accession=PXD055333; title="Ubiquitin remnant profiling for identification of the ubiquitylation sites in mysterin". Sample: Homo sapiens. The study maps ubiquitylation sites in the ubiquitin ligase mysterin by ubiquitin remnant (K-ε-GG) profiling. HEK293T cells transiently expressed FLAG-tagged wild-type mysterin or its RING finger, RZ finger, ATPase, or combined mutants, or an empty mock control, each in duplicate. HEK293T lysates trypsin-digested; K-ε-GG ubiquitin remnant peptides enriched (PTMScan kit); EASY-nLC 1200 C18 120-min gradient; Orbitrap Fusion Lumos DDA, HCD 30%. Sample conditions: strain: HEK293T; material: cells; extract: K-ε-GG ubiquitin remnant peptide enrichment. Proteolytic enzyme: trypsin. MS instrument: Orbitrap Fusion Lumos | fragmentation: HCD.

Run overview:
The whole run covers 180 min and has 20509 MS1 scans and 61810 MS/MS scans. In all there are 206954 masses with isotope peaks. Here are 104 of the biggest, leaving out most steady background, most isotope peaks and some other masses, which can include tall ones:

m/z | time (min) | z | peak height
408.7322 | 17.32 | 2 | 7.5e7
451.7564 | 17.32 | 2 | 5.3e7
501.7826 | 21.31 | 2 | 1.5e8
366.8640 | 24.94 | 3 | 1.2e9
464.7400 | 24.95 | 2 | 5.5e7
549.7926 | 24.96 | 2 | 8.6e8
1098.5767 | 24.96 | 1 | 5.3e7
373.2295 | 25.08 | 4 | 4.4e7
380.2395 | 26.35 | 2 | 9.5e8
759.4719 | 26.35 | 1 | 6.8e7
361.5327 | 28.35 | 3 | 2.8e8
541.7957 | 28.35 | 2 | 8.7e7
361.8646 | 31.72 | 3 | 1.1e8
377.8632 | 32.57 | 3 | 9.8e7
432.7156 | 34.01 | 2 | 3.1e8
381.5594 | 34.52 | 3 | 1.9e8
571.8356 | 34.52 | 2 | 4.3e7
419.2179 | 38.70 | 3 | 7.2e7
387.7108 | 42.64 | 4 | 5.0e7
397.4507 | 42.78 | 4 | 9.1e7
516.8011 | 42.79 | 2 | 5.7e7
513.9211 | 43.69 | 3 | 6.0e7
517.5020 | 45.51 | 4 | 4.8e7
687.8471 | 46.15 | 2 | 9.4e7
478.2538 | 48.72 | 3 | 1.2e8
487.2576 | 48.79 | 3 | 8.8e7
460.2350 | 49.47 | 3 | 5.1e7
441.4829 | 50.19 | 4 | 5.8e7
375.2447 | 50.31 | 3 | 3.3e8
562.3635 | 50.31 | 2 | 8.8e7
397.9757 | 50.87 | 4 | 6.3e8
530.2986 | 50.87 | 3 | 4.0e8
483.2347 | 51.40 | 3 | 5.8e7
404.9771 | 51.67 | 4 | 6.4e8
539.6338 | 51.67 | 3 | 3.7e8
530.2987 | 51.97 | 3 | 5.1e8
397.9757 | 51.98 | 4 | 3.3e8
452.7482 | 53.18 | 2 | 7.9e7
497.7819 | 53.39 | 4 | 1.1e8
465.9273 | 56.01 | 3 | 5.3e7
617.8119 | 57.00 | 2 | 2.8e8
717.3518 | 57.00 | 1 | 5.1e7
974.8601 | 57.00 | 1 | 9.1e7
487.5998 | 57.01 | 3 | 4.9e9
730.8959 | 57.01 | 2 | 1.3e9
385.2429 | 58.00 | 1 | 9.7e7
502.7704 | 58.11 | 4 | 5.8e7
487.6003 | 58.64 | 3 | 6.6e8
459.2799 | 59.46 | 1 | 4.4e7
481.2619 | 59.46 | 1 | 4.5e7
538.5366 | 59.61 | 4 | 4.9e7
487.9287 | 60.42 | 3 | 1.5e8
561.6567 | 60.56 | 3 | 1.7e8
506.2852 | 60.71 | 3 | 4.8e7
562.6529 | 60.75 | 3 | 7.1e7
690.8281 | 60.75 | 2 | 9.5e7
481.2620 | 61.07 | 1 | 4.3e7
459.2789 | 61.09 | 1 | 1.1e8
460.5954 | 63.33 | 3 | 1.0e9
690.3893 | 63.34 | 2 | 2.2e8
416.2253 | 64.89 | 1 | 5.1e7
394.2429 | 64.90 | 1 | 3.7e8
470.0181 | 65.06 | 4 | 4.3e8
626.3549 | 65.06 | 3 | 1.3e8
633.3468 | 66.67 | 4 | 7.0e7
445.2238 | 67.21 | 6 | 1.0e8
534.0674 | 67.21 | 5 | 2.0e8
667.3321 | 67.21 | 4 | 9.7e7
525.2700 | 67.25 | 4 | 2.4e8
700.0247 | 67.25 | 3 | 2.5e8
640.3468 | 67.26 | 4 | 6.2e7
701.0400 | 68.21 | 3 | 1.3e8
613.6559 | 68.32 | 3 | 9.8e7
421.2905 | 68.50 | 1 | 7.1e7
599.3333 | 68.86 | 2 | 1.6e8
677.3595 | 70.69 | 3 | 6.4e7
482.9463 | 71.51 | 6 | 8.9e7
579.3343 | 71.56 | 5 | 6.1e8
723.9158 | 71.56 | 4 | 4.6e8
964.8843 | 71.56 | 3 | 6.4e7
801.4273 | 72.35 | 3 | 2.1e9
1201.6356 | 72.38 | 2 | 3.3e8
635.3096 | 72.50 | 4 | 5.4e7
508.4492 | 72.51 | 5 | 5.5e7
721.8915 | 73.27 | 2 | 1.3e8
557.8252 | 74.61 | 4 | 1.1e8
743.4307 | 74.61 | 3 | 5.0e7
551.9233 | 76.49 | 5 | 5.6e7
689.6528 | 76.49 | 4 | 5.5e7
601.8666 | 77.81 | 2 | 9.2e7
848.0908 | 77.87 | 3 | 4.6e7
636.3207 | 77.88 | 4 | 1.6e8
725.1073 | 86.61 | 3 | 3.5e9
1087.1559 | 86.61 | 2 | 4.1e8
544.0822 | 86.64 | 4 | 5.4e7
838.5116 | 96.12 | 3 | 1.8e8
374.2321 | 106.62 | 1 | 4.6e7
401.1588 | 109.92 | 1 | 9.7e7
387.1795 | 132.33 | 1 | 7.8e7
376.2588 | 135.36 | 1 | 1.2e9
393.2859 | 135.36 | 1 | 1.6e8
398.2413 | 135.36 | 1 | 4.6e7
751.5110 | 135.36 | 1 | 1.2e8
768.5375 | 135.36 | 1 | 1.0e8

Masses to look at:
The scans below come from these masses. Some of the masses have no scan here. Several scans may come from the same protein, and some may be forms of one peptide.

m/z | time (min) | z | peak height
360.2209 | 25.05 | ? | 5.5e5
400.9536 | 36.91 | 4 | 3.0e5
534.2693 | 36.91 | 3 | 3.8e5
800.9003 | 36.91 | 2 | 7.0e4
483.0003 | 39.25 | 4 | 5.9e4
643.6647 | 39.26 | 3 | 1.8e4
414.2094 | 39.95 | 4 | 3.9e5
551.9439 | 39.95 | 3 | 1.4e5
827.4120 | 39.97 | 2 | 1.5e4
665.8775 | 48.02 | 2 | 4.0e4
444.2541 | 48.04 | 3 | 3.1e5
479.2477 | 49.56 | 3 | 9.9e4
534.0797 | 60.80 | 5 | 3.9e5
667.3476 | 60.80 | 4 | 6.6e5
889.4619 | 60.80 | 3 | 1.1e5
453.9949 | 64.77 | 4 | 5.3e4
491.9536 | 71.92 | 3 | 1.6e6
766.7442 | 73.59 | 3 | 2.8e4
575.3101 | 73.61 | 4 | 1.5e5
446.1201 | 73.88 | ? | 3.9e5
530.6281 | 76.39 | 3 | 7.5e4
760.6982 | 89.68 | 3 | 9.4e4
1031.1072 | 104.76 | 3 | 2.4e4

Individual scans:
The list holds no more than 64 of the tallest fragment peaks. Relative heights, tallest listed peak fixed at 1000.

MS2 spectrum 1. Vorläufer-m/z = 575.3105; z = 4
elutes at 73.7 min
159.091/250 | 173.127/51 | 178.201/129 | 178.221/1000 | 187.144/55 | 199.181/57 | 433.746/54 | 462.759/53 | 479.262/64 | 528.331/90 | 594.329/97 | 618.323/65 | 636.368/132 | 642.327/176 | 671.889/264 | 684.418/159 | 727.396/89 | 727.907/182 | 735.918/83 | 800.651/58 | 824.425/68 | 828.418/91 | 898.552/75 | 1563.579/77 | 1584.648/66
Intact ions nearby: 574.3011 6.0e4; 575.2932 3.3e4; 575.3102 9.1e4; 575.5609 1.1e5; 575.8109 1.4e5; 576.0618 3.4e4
Plausible peptides:
* LHDLYWQAMK(gg)TLGVQRPK	90%
Assignments:
159.091/250 <immonium W> | 173.127/51 <none> | 178.201/129 <none> | 178.221/1000 <none> | 187.144/55 <none> | 199.181/57 <none> | 433.746/54 <none> | 462.759/53 <none> | 479.262/64 <b4> | 528.331/90 <y4> | 594.329/97 <none> | 618.323/65 <none> | 636.368/132 <y10^2> | 642.327/176 <b5> | 671.889/264 <y11^2> | 684.418/159 <y6> | 727.396/89 <y12-NH3^2> | 727.907/182 <none> | 735.918/83 <y12^2> | 800.651/58 <none> | 824.425/68 <none> | 828.418/91 <b6> | 898.552/75 <y8> | 1563.579/77 <none> | 1584.648/66 <none>

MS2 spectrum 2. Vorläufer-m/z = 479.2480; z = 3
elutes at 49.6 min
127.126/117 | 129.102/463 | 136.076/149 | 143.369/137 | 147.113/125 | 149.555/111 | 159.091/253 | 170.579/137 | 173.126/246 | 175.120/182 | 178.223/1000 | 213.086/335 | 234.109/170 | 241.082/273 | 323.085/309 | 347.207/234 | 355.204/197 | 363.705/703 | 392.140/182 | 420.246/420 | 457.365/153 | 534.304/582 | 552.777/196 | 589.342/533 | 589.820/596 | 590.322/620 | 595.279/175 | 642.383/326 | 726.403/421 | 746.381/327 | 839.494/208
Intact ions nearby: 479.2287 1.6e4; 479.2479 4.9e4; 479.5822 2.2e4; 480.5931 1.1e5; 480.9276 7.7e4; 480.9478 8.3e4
Plausible peptides:
* (pyro)-QEQDLLHK(gg)TAR	99%
Assignments:
127.126/117 <none> | 129.102/463 <none> | 136.076/149 <none> | 143.369/137 <none> | 147.113/125 <none> | 149.555/111 <none> | 159.091/253 <none> | 170.579/137 <none> | 173.126/246 <none> | 175.120/182 <y1> | 178.223/1000 <none> | 213.086/335 <a2> | 234.109/170 <none> | 241.082/273 <b2> | 323.085/309 <none> | 347.207/234 <y3> | 355.204/197 <none> | 363.705/703 <y5^2> | 392.140/182 <none> | 420.246/420 <y6^2> | 457.365/153 <none> | 534.304/582 <y8^2> | 552.777/196 <none> | 589.342/533 <y4> | 589.820/596 <y9-NH3^2> | 590.322/620 <y9-NH3^2 M+1> | 595.279/175 <none> | 642.383/326 <none> | 726.403/421 <y5> | 746.381/327 <none> | 839.494/208 <y6>

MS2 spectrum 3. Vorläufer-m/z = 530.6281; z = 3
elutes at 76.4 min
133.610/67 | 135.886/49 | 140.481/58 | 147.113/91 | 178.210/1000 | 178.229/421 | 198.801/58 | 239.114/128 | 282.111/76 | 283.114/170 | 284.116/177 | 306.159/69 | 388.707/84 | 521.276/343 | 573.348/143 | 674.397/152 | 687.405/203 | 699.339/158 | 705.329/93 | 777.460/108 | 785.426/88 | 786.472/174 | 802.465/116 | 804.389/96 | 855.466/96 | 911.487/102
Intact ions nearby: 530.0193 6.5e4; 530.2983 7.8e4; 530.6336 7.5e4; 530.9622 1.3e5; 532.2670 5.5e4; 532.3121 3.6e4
Plausible peptides:
* FWK(gg)EVVEQGLLK	90%
Assignments:
133.610/67 <none> | 135.886/49 <none> | 140.481/58 <none> | 147.113/91 <y1> | 178.210/1000 <none> | 178.229/421 <none> | 198.801/58 <none> | 239.114/128 <none> | 282.111/76 <none> | 283.114/170 <none> | 284.116/177 <none> | 306.159/69 <a2> | 388.707/84 <none> | 521.276/343 <none> | 573.348/143 <none> | 674.397/152 <none> | 687.405/203 <y6> | 699.339/158 <none> | 705.329/93 <b4> | 777.460/108 <none> | 785.426/88 <none> | 786.472/174 <y7> | 802.465/116 <none> | 804.389/96 <b5> | 855.466/96 <none> | 911.487/102 <none>

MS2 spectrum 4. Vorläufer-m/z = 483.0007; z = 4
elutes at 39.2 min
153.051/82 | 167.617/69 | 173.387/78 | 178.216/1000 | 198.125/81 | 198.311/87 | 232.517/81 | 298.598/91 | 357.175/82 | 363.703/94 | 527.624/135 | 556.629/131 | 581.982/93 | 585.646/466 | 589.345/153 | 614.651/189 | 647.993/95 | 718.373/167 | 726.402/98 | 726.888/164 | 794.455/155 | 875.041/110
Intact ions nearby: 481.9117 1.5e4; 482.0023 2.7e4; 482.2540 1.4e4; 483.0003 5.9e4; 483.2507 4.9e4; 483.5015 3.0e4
Compared with scan 2, the neutral mass is about 493.25 Da heavier. Recurring here: that scan's y4, y5 and y5^2.
Plausible peptides:
* SSSSKQEQDLLHK(gg)TAR	90%
Assignments:
153.051/82 <none> | 167.617/69 <none> | 173.387/78 <none> | 178.216/1000 <none> | 198.125/81 <none> | 198.311/87 <none> | 232.517/81 <none> | 298.598/91 <none> | 357.175/82 <int. QDL> | 363.703/94 <y5^2> | 527.624/135 <y12^3> | 556.629/131 <y13^3> | 581.982/93 <none> | 585.646/466 <y14^3> | 589.345/153 <y4> | 614.651/189 <y15^3> | 647.993/95 <none> | 718.373/167 <y11-NH3^2> | 726.402/98 <y5> | 726.888/164 <y11^2> | 794.455/155 <none> | 875.041/110 <none>

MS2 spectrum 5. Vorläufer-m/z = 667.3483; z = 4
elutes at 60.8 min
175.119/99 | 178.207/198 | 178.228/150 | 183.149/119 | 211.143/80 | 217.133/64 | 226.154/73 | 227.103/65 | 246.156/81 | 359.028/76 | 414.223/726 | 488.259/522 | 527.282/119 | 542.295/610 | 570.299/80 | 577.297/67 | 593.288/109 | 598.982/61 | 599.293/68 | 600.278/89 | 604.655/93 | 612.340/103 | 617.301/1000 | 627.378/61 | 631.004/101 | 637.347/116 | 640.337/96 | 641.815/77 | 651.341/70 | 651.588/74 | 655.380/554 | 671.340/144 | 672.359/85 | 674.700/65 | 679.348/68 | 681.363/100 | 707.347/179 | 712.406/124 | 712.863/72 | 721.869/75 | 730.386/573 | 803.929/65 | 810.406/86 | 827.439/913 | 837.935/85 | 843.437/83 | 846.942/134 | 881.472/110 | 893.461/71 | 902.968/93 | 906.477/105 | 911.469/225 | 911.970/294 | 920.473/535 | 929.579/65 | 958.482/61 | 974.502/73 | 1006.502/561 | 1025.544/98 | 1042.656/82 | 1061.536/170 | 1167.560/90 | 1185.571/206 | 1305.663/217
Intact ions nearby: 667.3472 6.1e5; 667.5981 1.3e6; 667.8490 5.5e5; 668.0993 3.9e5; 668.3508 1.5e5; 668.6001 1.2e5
Plausible peptides:
* KPTSQIPETK(gg)HPFSFPLENQAR	99%
Assignments:
175.119/99 <y1> | 178.207/198 <none> | 178.228/150 <none> | 183.149/119 <int. IP-CO> | 211.143/80 <int. IP> | 217.133/64 <none> | 226.154/73 <b2> | 227.103/65 <int. PE> | 246.156/81 <y2> | 359.028/76 <none> | 414.223/726 <y7^2> | 488.259/522 <y4> | 527.282/119 <int. PTSQI> | 542.295/610 <b5> | 570.299/80 <none> | 577.297/67 <none> | 593.288/109 <none> | 598.982/61 <none> | 599.293/68 <y5-H2O> | 600.278/89 <y5-NH3> | 604.655/93 <none> | 612.340/103 <none> | 617.301/1000 <y5> | 627.378/61 <none> | 631.004/101 <none> | 637.347/116 <none> | 640.337/96 <none> | 641.815/77 <none> | 651.341/70 <none> | 651.588/74 <none> | 655.380/554 <b6> | 671.340/144 <y16^3> | 672.359/85 <b11-H2O^2> | 674.700/65 <none> | 679.348/68 <none> | 681.363/100 <b11^2> | 707.347/179 <int. PETK(gg)H> | 712.406/124 <none> | 712.863/72 <y12-H2O^2> | 721.869/75 <y12^2> | 730.386/573 <y6> | 803.929/65 <none> | 810.406/86 <y7-NH3> | 827.439/913 <y7> | 837.935/85 <b14-H2O^2> | 843.437/83 <none> | 846.942/134 <b14^2> | 881.472/110 <b8> | 893.461/71 <y14^2> | 902.968/93 <none> | 906.477/105 <none> | 911.469/225 <b15-H2O^2> | 911.970/294 <b15-NH3^2> | 920.473/535 <b15^2> | 929.579/65 <none> | 958.482/61 <none> | 974.502/73 <y8> | 1006.502/561 <y16^2> | 1025.544/98 <b17^2> | 1042.656/82 <none> | 1061.536/170 <y9> | 1167.560/90 <none> | 1185.571/206 <none> | 1305.663/217 <y11>

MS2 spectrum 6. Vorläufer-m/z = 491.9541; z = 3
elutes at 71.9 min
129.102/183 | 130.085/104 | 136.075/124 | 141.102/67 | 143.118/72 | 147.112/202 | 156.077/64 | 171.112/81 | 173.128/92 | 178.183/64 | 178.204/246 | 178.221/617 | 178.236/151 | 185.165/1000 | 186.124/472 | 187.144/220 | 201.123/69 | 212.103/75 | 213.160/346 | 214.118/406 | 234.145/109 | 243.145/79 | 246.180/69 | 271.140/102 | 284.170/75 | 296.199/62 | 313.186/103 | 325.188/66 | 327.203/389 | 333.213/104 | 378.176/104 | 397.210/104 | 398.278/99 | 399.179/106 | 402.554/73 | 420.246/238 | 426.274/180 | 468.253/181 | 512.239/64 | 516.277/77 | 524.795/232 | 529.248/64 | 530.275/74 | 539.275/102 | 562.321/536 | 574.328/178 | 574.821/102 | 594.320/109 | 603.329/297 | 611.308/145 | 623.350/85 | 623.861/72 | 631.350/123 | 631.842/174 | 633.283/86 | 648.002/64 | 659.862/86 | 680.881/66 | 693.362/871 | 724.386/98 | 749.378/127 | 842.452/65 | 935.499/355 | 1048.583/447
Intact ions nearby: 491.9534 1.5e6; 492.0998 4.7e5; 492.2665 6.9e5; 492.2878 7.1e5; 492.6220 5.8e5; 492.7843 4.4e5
Plausible peptides:
* LVNVLK(gg)MAASSVK	99%
Assignments:
129.102/183 <y1-H2O> | 130.085/104 <y1-NH3> | 136.075/124 <none> | 141.102/67 <none> | 143.118/72 <none> | 147.112/202 <y1> | 156.077/64 <none> | 171.112/81 <none> | 173.128/92 <none> | 178.183/64 <none> | 178.204/246 <none> | 178.221/617 <none> | 178.236/151 <none> | 185.165/1000 <a2> | 186.124/472 <int. VN-CO> | 187.144/220 <none> | 201.123/69 <none> | 212.103/75 <none> | 213.160/346 <b2> | 214.118/406 <int. VN> | 234.145/109 <none> | 243.145/79 <none> | 246.180/69 <y2> | 271.140/102 <none> | 284.170/75 <none> | 296.199/62 <none> | 313.186/103 <int. VNV> | 325.188/66 <none> | 327.203/389 <b3> | 333.213/104 <y3> | 378.176/104 <none> | 397.210/104 <none> | 398.278/99 <a4> | 399.179/106 <none> | 402.554/73 <none> | 420.246/238 <y4> | 426.274/180 <b4> | 468.253/181 <y8^2> | 512.239/64 <none> | 516.277/77 <y9-NH3^2> | 524.795/232 <y9^2> | 529.248/64 <none> | 530.275/74 <none> | 539.275/102 <none> | 562.321/536 <y6> | 574.328/178 <y10^2> | 574.821/102 <none> | 594.320/109 <none> | 603.329/297 <none> | 611.308/145 <none> | 623.350/85 <none> | 623.861/72 <none> | 631.350/123 <y11^2> | 631.842/174 <none> | 633.283/86 <none> | 648.002/64 <none> | 659.862/86 <none> | 680.881/66 <y12^2> | 693.362/871 <y7> | 724.386/98 <none> | 749.378/127 <none> | 842.452/65 <none> | 935.499/355 <y8> | 1048.583/447 <y9>
Looks chimeric with: FNHFSLTLNTNHGHILVDYSK, charge 5, m/z 492.25; its peaks: y2 234.145, y3 397.210, b3 399.179, y4 512.239, y5 611.308, b5 633.283, y6 724.386

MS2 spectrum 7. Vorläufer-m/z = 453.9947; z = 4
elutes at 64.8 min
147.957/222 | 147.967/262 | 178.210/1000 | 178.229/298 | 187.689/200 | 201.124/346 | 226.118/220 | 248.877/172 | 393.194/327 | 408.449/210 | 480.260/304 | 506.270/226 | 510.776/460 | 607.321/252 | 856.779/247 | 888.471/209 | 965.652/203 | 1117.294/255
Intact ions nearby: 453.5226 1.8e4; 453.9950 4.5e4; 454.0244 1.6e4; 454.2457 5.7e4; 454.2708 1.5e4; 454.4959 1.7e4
Plausible peptides:
* HQAC(cam)LLLQK(gg)TLSMR	60%
Assignments:
147.957/222 <none> | 147.967/262 <none> | 178.210/1000 <none> | 178.229/298 <none> | 187.689/200 <none> | 201.124/346 <none> | 226.118/220 <none> | 248.877/172 <none> | 393.194/327 <y3> | 408.449/210 <none> | 480.260/304 <y7-H2O^2> | 506.270/226 <y4> | 510.776/460 <none> | 607.321/252 <y5> | 856.779/247 <none> | 888.471/209 <none> | 965.652/203 <none> | 1117.294/255 <none>

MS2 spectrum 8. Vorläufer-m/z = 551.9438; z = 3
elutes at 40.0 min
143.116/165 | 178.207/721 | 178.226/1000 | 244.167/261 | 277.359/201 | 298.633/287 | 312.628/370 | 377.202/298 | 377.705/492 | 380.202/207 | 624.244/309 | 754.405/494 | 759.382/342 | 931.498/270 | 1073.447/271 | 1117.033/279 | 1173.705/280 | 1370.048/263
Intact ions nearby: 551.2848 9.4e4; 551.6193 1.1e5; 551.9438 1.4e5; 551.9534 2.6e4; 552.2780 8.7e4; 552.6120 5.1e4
Plausible peptides:
* HYGEHVC(cam)TAK(gg)LPK	85%
Assignments:
143.116/165 <none> | 178.207/721 <none> | 178.226/1000 <none> | 244.167/261 <y2> | 277.359/201 <none> | 298.633/287 <none> | 312.628/370 <b5^2> | 377.202/298 <none> | 377.705/492 <none> | 380.202/207 <none> | 624.244/309 <b5> | 754.405/494 <none> | 759.382/342 <none> | 931.498/270 <y7> | 1073.447/271 <none> | 1117.033/279 <none> | 1173.705/280 <none> | 1370.048/263 <none>

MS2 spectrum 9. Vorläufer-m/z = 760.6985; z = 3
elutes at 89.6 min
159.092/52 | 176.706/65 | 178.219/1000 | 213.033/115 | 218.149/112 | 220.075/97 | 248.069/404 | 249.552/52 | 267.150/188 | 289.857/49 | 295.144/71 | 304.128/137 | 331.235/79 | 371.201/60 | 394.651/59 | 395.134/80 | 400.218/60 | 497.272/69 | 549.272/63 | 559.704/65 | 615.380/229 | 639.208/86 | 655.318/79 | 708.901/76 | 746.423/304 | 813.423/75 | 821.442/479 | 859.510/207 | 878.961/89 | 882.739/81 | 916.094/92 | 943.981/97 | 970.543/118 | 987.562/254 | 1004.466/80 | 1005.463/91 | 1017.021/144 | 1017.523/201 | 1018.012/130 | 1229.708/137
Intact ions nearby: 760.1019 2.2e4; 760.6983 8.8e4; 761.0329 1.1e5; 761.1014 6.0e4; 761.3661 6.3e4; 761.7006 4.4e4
Plausible peptides:
* SC(cam)FEDPEWK(gg)QLMGQVLAK	99%
Assignments:
159.092/52 <immonium W> | 176.706/65 <none> | 178.219/1000 <none> | 213.033/115 <none> | 218.149/112 <y2> | 220.075/97 <a2> | 248.069/404 <b2> | 249.552/52 <none> | 267.150/188 <none> | 289.857/49 <none> | 295.144/71 <none> | 304.128/137 <none> | 331.235/79 <y3> | 371.201/60 <int. K(gg)Q> | 394.651/59 <none> | 395.134/80 <b3> | 400.218/60 <none> | 497.272/69 <none> | 549.272/63 <none> | 559.704/65 <none> | 615.380/229 <y6> | 639.208/86 <b5> | 655.318/79 <int. PEWK(gg)> | 708.901/76 <none> | 746.423/304 <y7> | 813.423/75 <none> | 821.442/479 <y13^2> | 859.510/207 <y8> | 878.961/89 <y14^2> | 882.739/81 <none> | 916.094/92 <none> | 943.981/97 <none> | 970.543/118 <y9-NH3> | 987.562/254 <y9> | 1004.466/80 <none> | 1005.463/91 <none> | 1017.021/144 <y16^2> | 1017.523/201 <y16^2 M+1> | 1018.012/130 <none> | 1229.708/137 <y10>

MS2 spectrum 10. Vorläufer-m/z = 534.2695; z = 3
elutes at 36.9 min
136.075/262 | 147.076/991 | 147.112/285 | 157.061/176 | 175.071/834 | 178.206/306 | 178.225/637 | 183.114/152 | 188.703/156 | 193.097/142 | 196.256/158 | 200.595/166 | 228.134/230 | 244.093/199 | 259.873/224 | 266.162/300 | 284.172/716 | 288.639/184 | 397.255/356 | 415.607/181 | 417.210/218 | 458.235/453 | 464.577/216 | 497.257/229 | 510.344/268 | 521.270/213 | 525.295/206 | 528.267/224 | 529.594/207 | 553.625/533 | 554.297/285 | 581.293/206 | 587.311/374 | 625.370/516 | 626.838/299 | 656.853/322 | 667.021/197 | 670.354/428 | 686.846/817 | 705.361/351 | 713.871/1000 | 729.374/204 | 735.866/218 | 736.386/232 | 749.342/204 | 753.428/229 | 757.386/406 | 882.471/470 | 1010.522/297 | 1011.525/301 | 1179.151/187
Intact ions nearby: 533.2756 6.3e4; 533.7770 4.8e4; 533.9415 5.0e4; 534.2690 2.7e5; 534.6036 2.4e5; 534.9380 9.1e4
Plausible peptides:
* SSSSK(gg)QEQDLLHK	99%
Assignments:
136.075/262 <none> | 147.076/991 <a2> | 147.112/285 <y1> | 157.061/176 <b2-H2O> | 175.071/834 <b2> | 178.206/306 <none> | 178.225/637 <none> | 183.114/152 <none> | 188.703/156 <none> | 193.097/142 <none> | 196.256/158 <none> | 200.595/166 <none> | 228.134/230 <none> | 244.093/199 <b3-H2O> | 259.873/224 <none> | 266.162/300 <y2-H2O> | 284.172/716 <y2> | 288.639/184 <none> | 397.255/356 <y3> | 415.607/181 <none> | 417.210/218 <int. SSK(gg)> | 458.235/453 <int. SK(gg)Q> | 464.577/216 <none> | 497.257/229 <y8-NH3^2> | 510.344/268 <y4> | 521.270/213 <none> | 525.295/206 <none> | 528.267/224 <precursor-H2O^3> | 529.594/207 <none> | 553.625/533 <none> | 554.297/285 <none> | 581.293/206 <none> | 587.311/374 <none> | 625.370/516 <y5> | 626.838/299 <y9^2> | 656.853/322 <none> | 667.021/197 <none> | 670.354/428 <y10^2> | 686.846/817 <none> | 705.361/351 <y11-NH3^2> | 713.871/1000 <y11^2> | 729.374/204 <none> | 735.866/218 <none> | 736.386/232 <none> | 749.342/204 <none> | 753.428/229 <y6> | 757.386/406 <y12^2> | 882.471/470 <y7> | 1010.522/297 <y8> | 1011.525/301 <y8 M+1> | 1179.151/187 <none>

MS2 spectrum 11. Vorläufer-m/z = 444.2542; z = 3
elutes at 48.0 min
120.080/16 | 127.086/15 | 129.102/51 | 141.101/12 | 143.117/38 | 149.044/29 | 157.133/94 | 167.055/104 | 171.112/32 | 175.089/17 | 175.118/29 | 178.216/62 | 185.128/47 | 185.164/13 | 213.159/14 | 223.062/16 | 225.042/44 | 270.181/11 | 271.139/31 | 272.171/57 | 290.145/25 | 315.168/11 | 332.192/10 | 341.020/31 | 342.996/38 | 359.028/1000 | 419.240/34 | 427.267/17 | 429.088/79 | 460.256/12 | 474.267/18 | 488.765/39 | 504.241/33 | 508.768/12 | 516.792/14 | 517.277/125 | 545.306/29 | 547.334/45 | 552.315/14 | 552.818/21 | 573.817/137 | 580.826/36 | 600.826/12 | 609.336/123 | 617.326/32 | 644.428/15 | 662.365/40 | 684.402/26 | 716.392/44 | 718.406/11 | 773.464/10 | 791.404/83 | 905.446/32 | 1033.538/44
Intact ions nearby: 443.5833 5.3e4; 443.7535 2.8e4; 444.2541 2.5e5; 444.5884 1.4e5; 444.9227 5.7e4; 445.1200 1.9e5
Plausible peptides:
* LALK(gg)EDKFPR	99%
Assignments:
120.080/16 <immonium F> | 127.086/15 <none> | 129.102/51 <none> | 141.101/12 <none> | 143.117/38 <none> | 149.044/29 <none> | 157.133/94 <a2> | 167.055/104 <none> | 171.112/32 <none> | 175.089/17 <none> | 175.118/29 <y1> | 178.216/62 <none> | 185.128/47 <b2> | 185.164/13 <none> | 213.159/14 <none> | 223.062/16 <none> | 225.042/44 <none> | 270.181/11 <none> | 271.139/31 <none> | 272.171/57 <y2> | 290.145/25 <none> | 315.168/11 <none> | 332.192/10 <none> | 341.020/31 <none> | 342.996/38 <none> | 359.028/1000 <none> | 419.240/34 <y3> | 427.267/17 <int. ALK(gg)> | 429.088/79 <none> | 460.256/12 <none> | 474.267/18 <none> | 488.765/39 <none> | 504.241/33 <none> | 508.768/12 <y7-NH3^2> | 516.792/14 <none> | 517.277/125 <y7^2> | 545.306/29 <none> | 547.334/45 <y4> | 552.315/14 <none> | 552.818/21 <none> | 573.817/137 <y8^2> | 580.826/36 <none> | 600.826/12 <y9-NH3^2> | 609.336/123 <y9^2> | 617.326/32 <none> | 644.428/15 <none> | 662.365/40 <y5> | 684.402/26 <none> | 716.392/44 <none> | 718.406/11 <none> | 773.464/10 <none> | 791.404/83 <y6> | 905.446/32 <none> | 1033.538/44 <y7>

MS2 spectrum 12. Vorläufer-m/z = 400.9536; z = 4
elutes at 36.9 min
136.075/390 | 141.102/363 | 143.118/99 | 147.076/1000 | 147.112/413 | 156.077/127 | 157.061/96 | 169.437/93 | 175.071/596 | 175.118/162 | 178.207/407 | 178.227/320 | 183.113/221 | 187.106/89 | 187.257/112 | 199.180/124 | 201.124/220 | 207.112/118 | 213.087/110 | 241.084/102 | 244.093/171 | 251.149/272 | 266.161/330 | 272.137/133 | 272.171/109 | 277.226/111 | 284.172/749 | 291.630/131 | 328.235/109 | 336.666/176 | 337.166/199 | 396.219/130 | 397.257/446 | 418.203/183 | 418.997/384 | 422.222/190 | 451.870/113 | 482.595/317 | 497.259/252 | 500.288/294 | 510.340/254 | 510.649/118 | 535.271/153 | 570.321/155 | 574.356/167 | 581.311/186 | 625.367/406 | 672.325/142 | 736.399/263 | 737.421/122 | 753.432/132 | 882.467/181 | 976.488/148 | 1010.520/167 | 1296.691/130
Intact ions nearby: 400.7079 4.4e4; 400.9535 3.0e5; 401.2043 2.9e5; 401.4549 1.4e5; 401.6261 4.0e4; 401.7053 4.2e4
Same neutral mass as scan 10, at another charge and at about the same time. Recurring here: scan 10's y1, y2, y3, y4, y5, y6, y7 and y8.
Plausible peptides:
* SSSSK(gg)QEQDLLHK	99%
Assignments:
136.075/390 <none> | 141.102/363 <none> | 143.118/99 <none> | 147.076/1000 <a2> | 147.112/413 <y1> | 156.077/127 <none> | 157.061/96 <b2-H2O> | 169.437/93 <none> | 175.071/596 <b2> | 175.118/162 <none> | 178.207/407 <none> | 178.227/320 <none> | 183.113/221 <none> | 187.106/89 <none> | 187.257/112 <none> | 199.180/124 <none> | 201.124/220 <none> | 207.112/118 <none> | 213.087/110 <none> | 241.084/102 <none> | 244.093/171 <b3-H2O> | 251.149/272 <int. LH> | 266.161/330 <y2-H2O> | 272.137/133 <none> | 272.171/109 <none> | 277.226/111 <none> | 284.172/749 <y2> | 291.630/131 <none> | 328.235/109 <none> | 336.666/176 <none> | 337.166/199 <none> | 396.219/130 <none> | 397.257/446 <y3> | 418.203/183 <none> | 418.997/384 <none> | 422.222/190 <none> | 451.870/113 <none> | 482.595/317 <none> | 497.259/252 <none> | 500.288/294 <none> | 510.340/254 <y4> | 510.649/118 <none> | 535.271/153 <none> | 570.321/155 <none> | 574.356/167 <none> | 581.311/186 <none> | 625.367/406 <y5> | 672.325/142 <none> | 736.399/263 <y6-NH3> | 737.421/122 <none> | 753.432/132 <y6> | 882.467/181 <y7> | 976.488/148 <none> | 1010.520/167 <y8> | 1296.691/130 <none>

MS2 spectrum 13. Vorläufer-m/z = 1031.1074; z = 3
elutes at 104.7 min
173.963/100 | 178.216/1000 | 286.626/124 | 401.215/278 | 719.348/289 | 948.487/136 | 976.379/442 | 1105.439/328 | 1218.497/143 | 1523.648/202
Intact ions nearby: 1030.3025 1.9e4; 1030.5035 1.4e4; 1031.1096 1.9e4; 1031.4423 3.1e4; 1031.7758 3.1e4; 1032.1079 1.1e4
Plausible peptides:
* (pyro)-QFK(gg)FAPEMDDYVGTFLEGC(cam)QDDPER	90%
Assignments:
173.963/100 <none> | 178.216/1000 <none> | 286.626/124 <none> | 401.215/278 <y3> | 719.348/289 <b5> | 948.487/136 <none> | 976.379/442 <y8> | 1105.439/328 <y9> | 1218.497/143 <y10> | 1523.648/202 <y13>

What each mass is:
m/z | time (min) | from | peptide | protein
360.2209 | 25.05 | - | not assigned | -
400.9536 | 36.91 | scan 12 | SSSSK(gg)QEQDLLHK | MYBBP1A
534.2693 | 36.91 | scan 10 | SSSSK(gg)QEQDLLHK | MYBBP1A
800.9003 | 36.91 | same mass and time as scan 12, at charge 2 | SSSSK(gg)QEQDLLHK | MYBBP1A
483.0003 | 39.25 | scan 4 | SSSSKQEQDLLHK(gg)TAR | MYBBP1A
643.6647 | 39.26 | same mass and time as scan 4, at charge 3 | SSSSKQEQDLLHK(gg)TAR | MYBBP1A
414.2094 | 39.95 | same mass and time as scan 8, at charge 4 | HYGEHVC(cam)TAK(gg)LPK | MYBBP1A
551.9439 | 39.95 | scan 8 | HYGEHVC(cam)TAK(gg)LPK | MYBBP1A
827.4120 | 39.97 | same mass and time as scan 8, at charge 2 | HYGEHVC(cam)TAK(gg)LPK | MYBBP1A
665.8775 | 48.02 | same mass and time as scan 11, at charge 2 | LALK(gg)EDKFPR | MYBBP1A
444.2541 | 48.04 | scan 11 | LALK(gg)EDKFPR | MYBBP1A
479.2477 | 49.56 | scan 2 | (pyro)-QEQDLLHK(gg)TAR | MYBBP1A
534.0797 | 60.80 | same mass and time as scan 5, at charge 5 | KPTSQIPETK(gg)HPFSFPLENQAR | MYBBP1A
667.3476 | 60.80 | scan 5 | KPTSQIPETK(gg)HPFSFPLENQAR | MYBBP1A
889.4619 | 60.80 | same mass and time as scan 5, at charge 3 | KPTSQIPETK(gg)HPFSFPLENQAR | MYBBP1A
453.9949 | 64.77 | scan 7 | HQAC(cam)LLLQK(gg)TLSMR (uncertain) | MYBBP1A, if the peptide is right
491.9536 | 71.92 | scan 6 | LVNVLK(gg)MAASSVK | MYBBP1A
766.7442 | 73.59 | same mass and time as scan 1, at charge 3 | LHDLYWQAMK(gg)TLGVQRPK | MYBBP1A
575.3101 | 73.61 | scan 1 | LHDLYWQAMK(gg)TLGVQRPK | MYBBP1A
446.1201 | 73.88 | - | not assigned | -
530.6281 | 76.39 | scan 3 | FWK(gg)EVVEQGLLK | MYBBP1A
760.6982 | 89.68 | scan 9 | SC(cam)FEDPEWK(gg)QLMGQVLAK | MYBBP1A
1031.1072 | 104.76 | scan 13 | (pyro)-QFK(gg)FAPEMDDYVGTFLEGC(cam)QDDPER | MYBBP1A

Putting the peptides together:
- Scans 1, 2, 3, 4, 5, 6, 8, 9, 10, 11, 12 and 13: 11 peptides of Myb-binding protein 1A (MYBBP1A, Q9BQG0). These scans cover residues 247-259, 274-295, 332-369, 489-510, 862-877, 1045-1062 and 1131-1148 of its 1328 residues. Scan 7 may belong here too.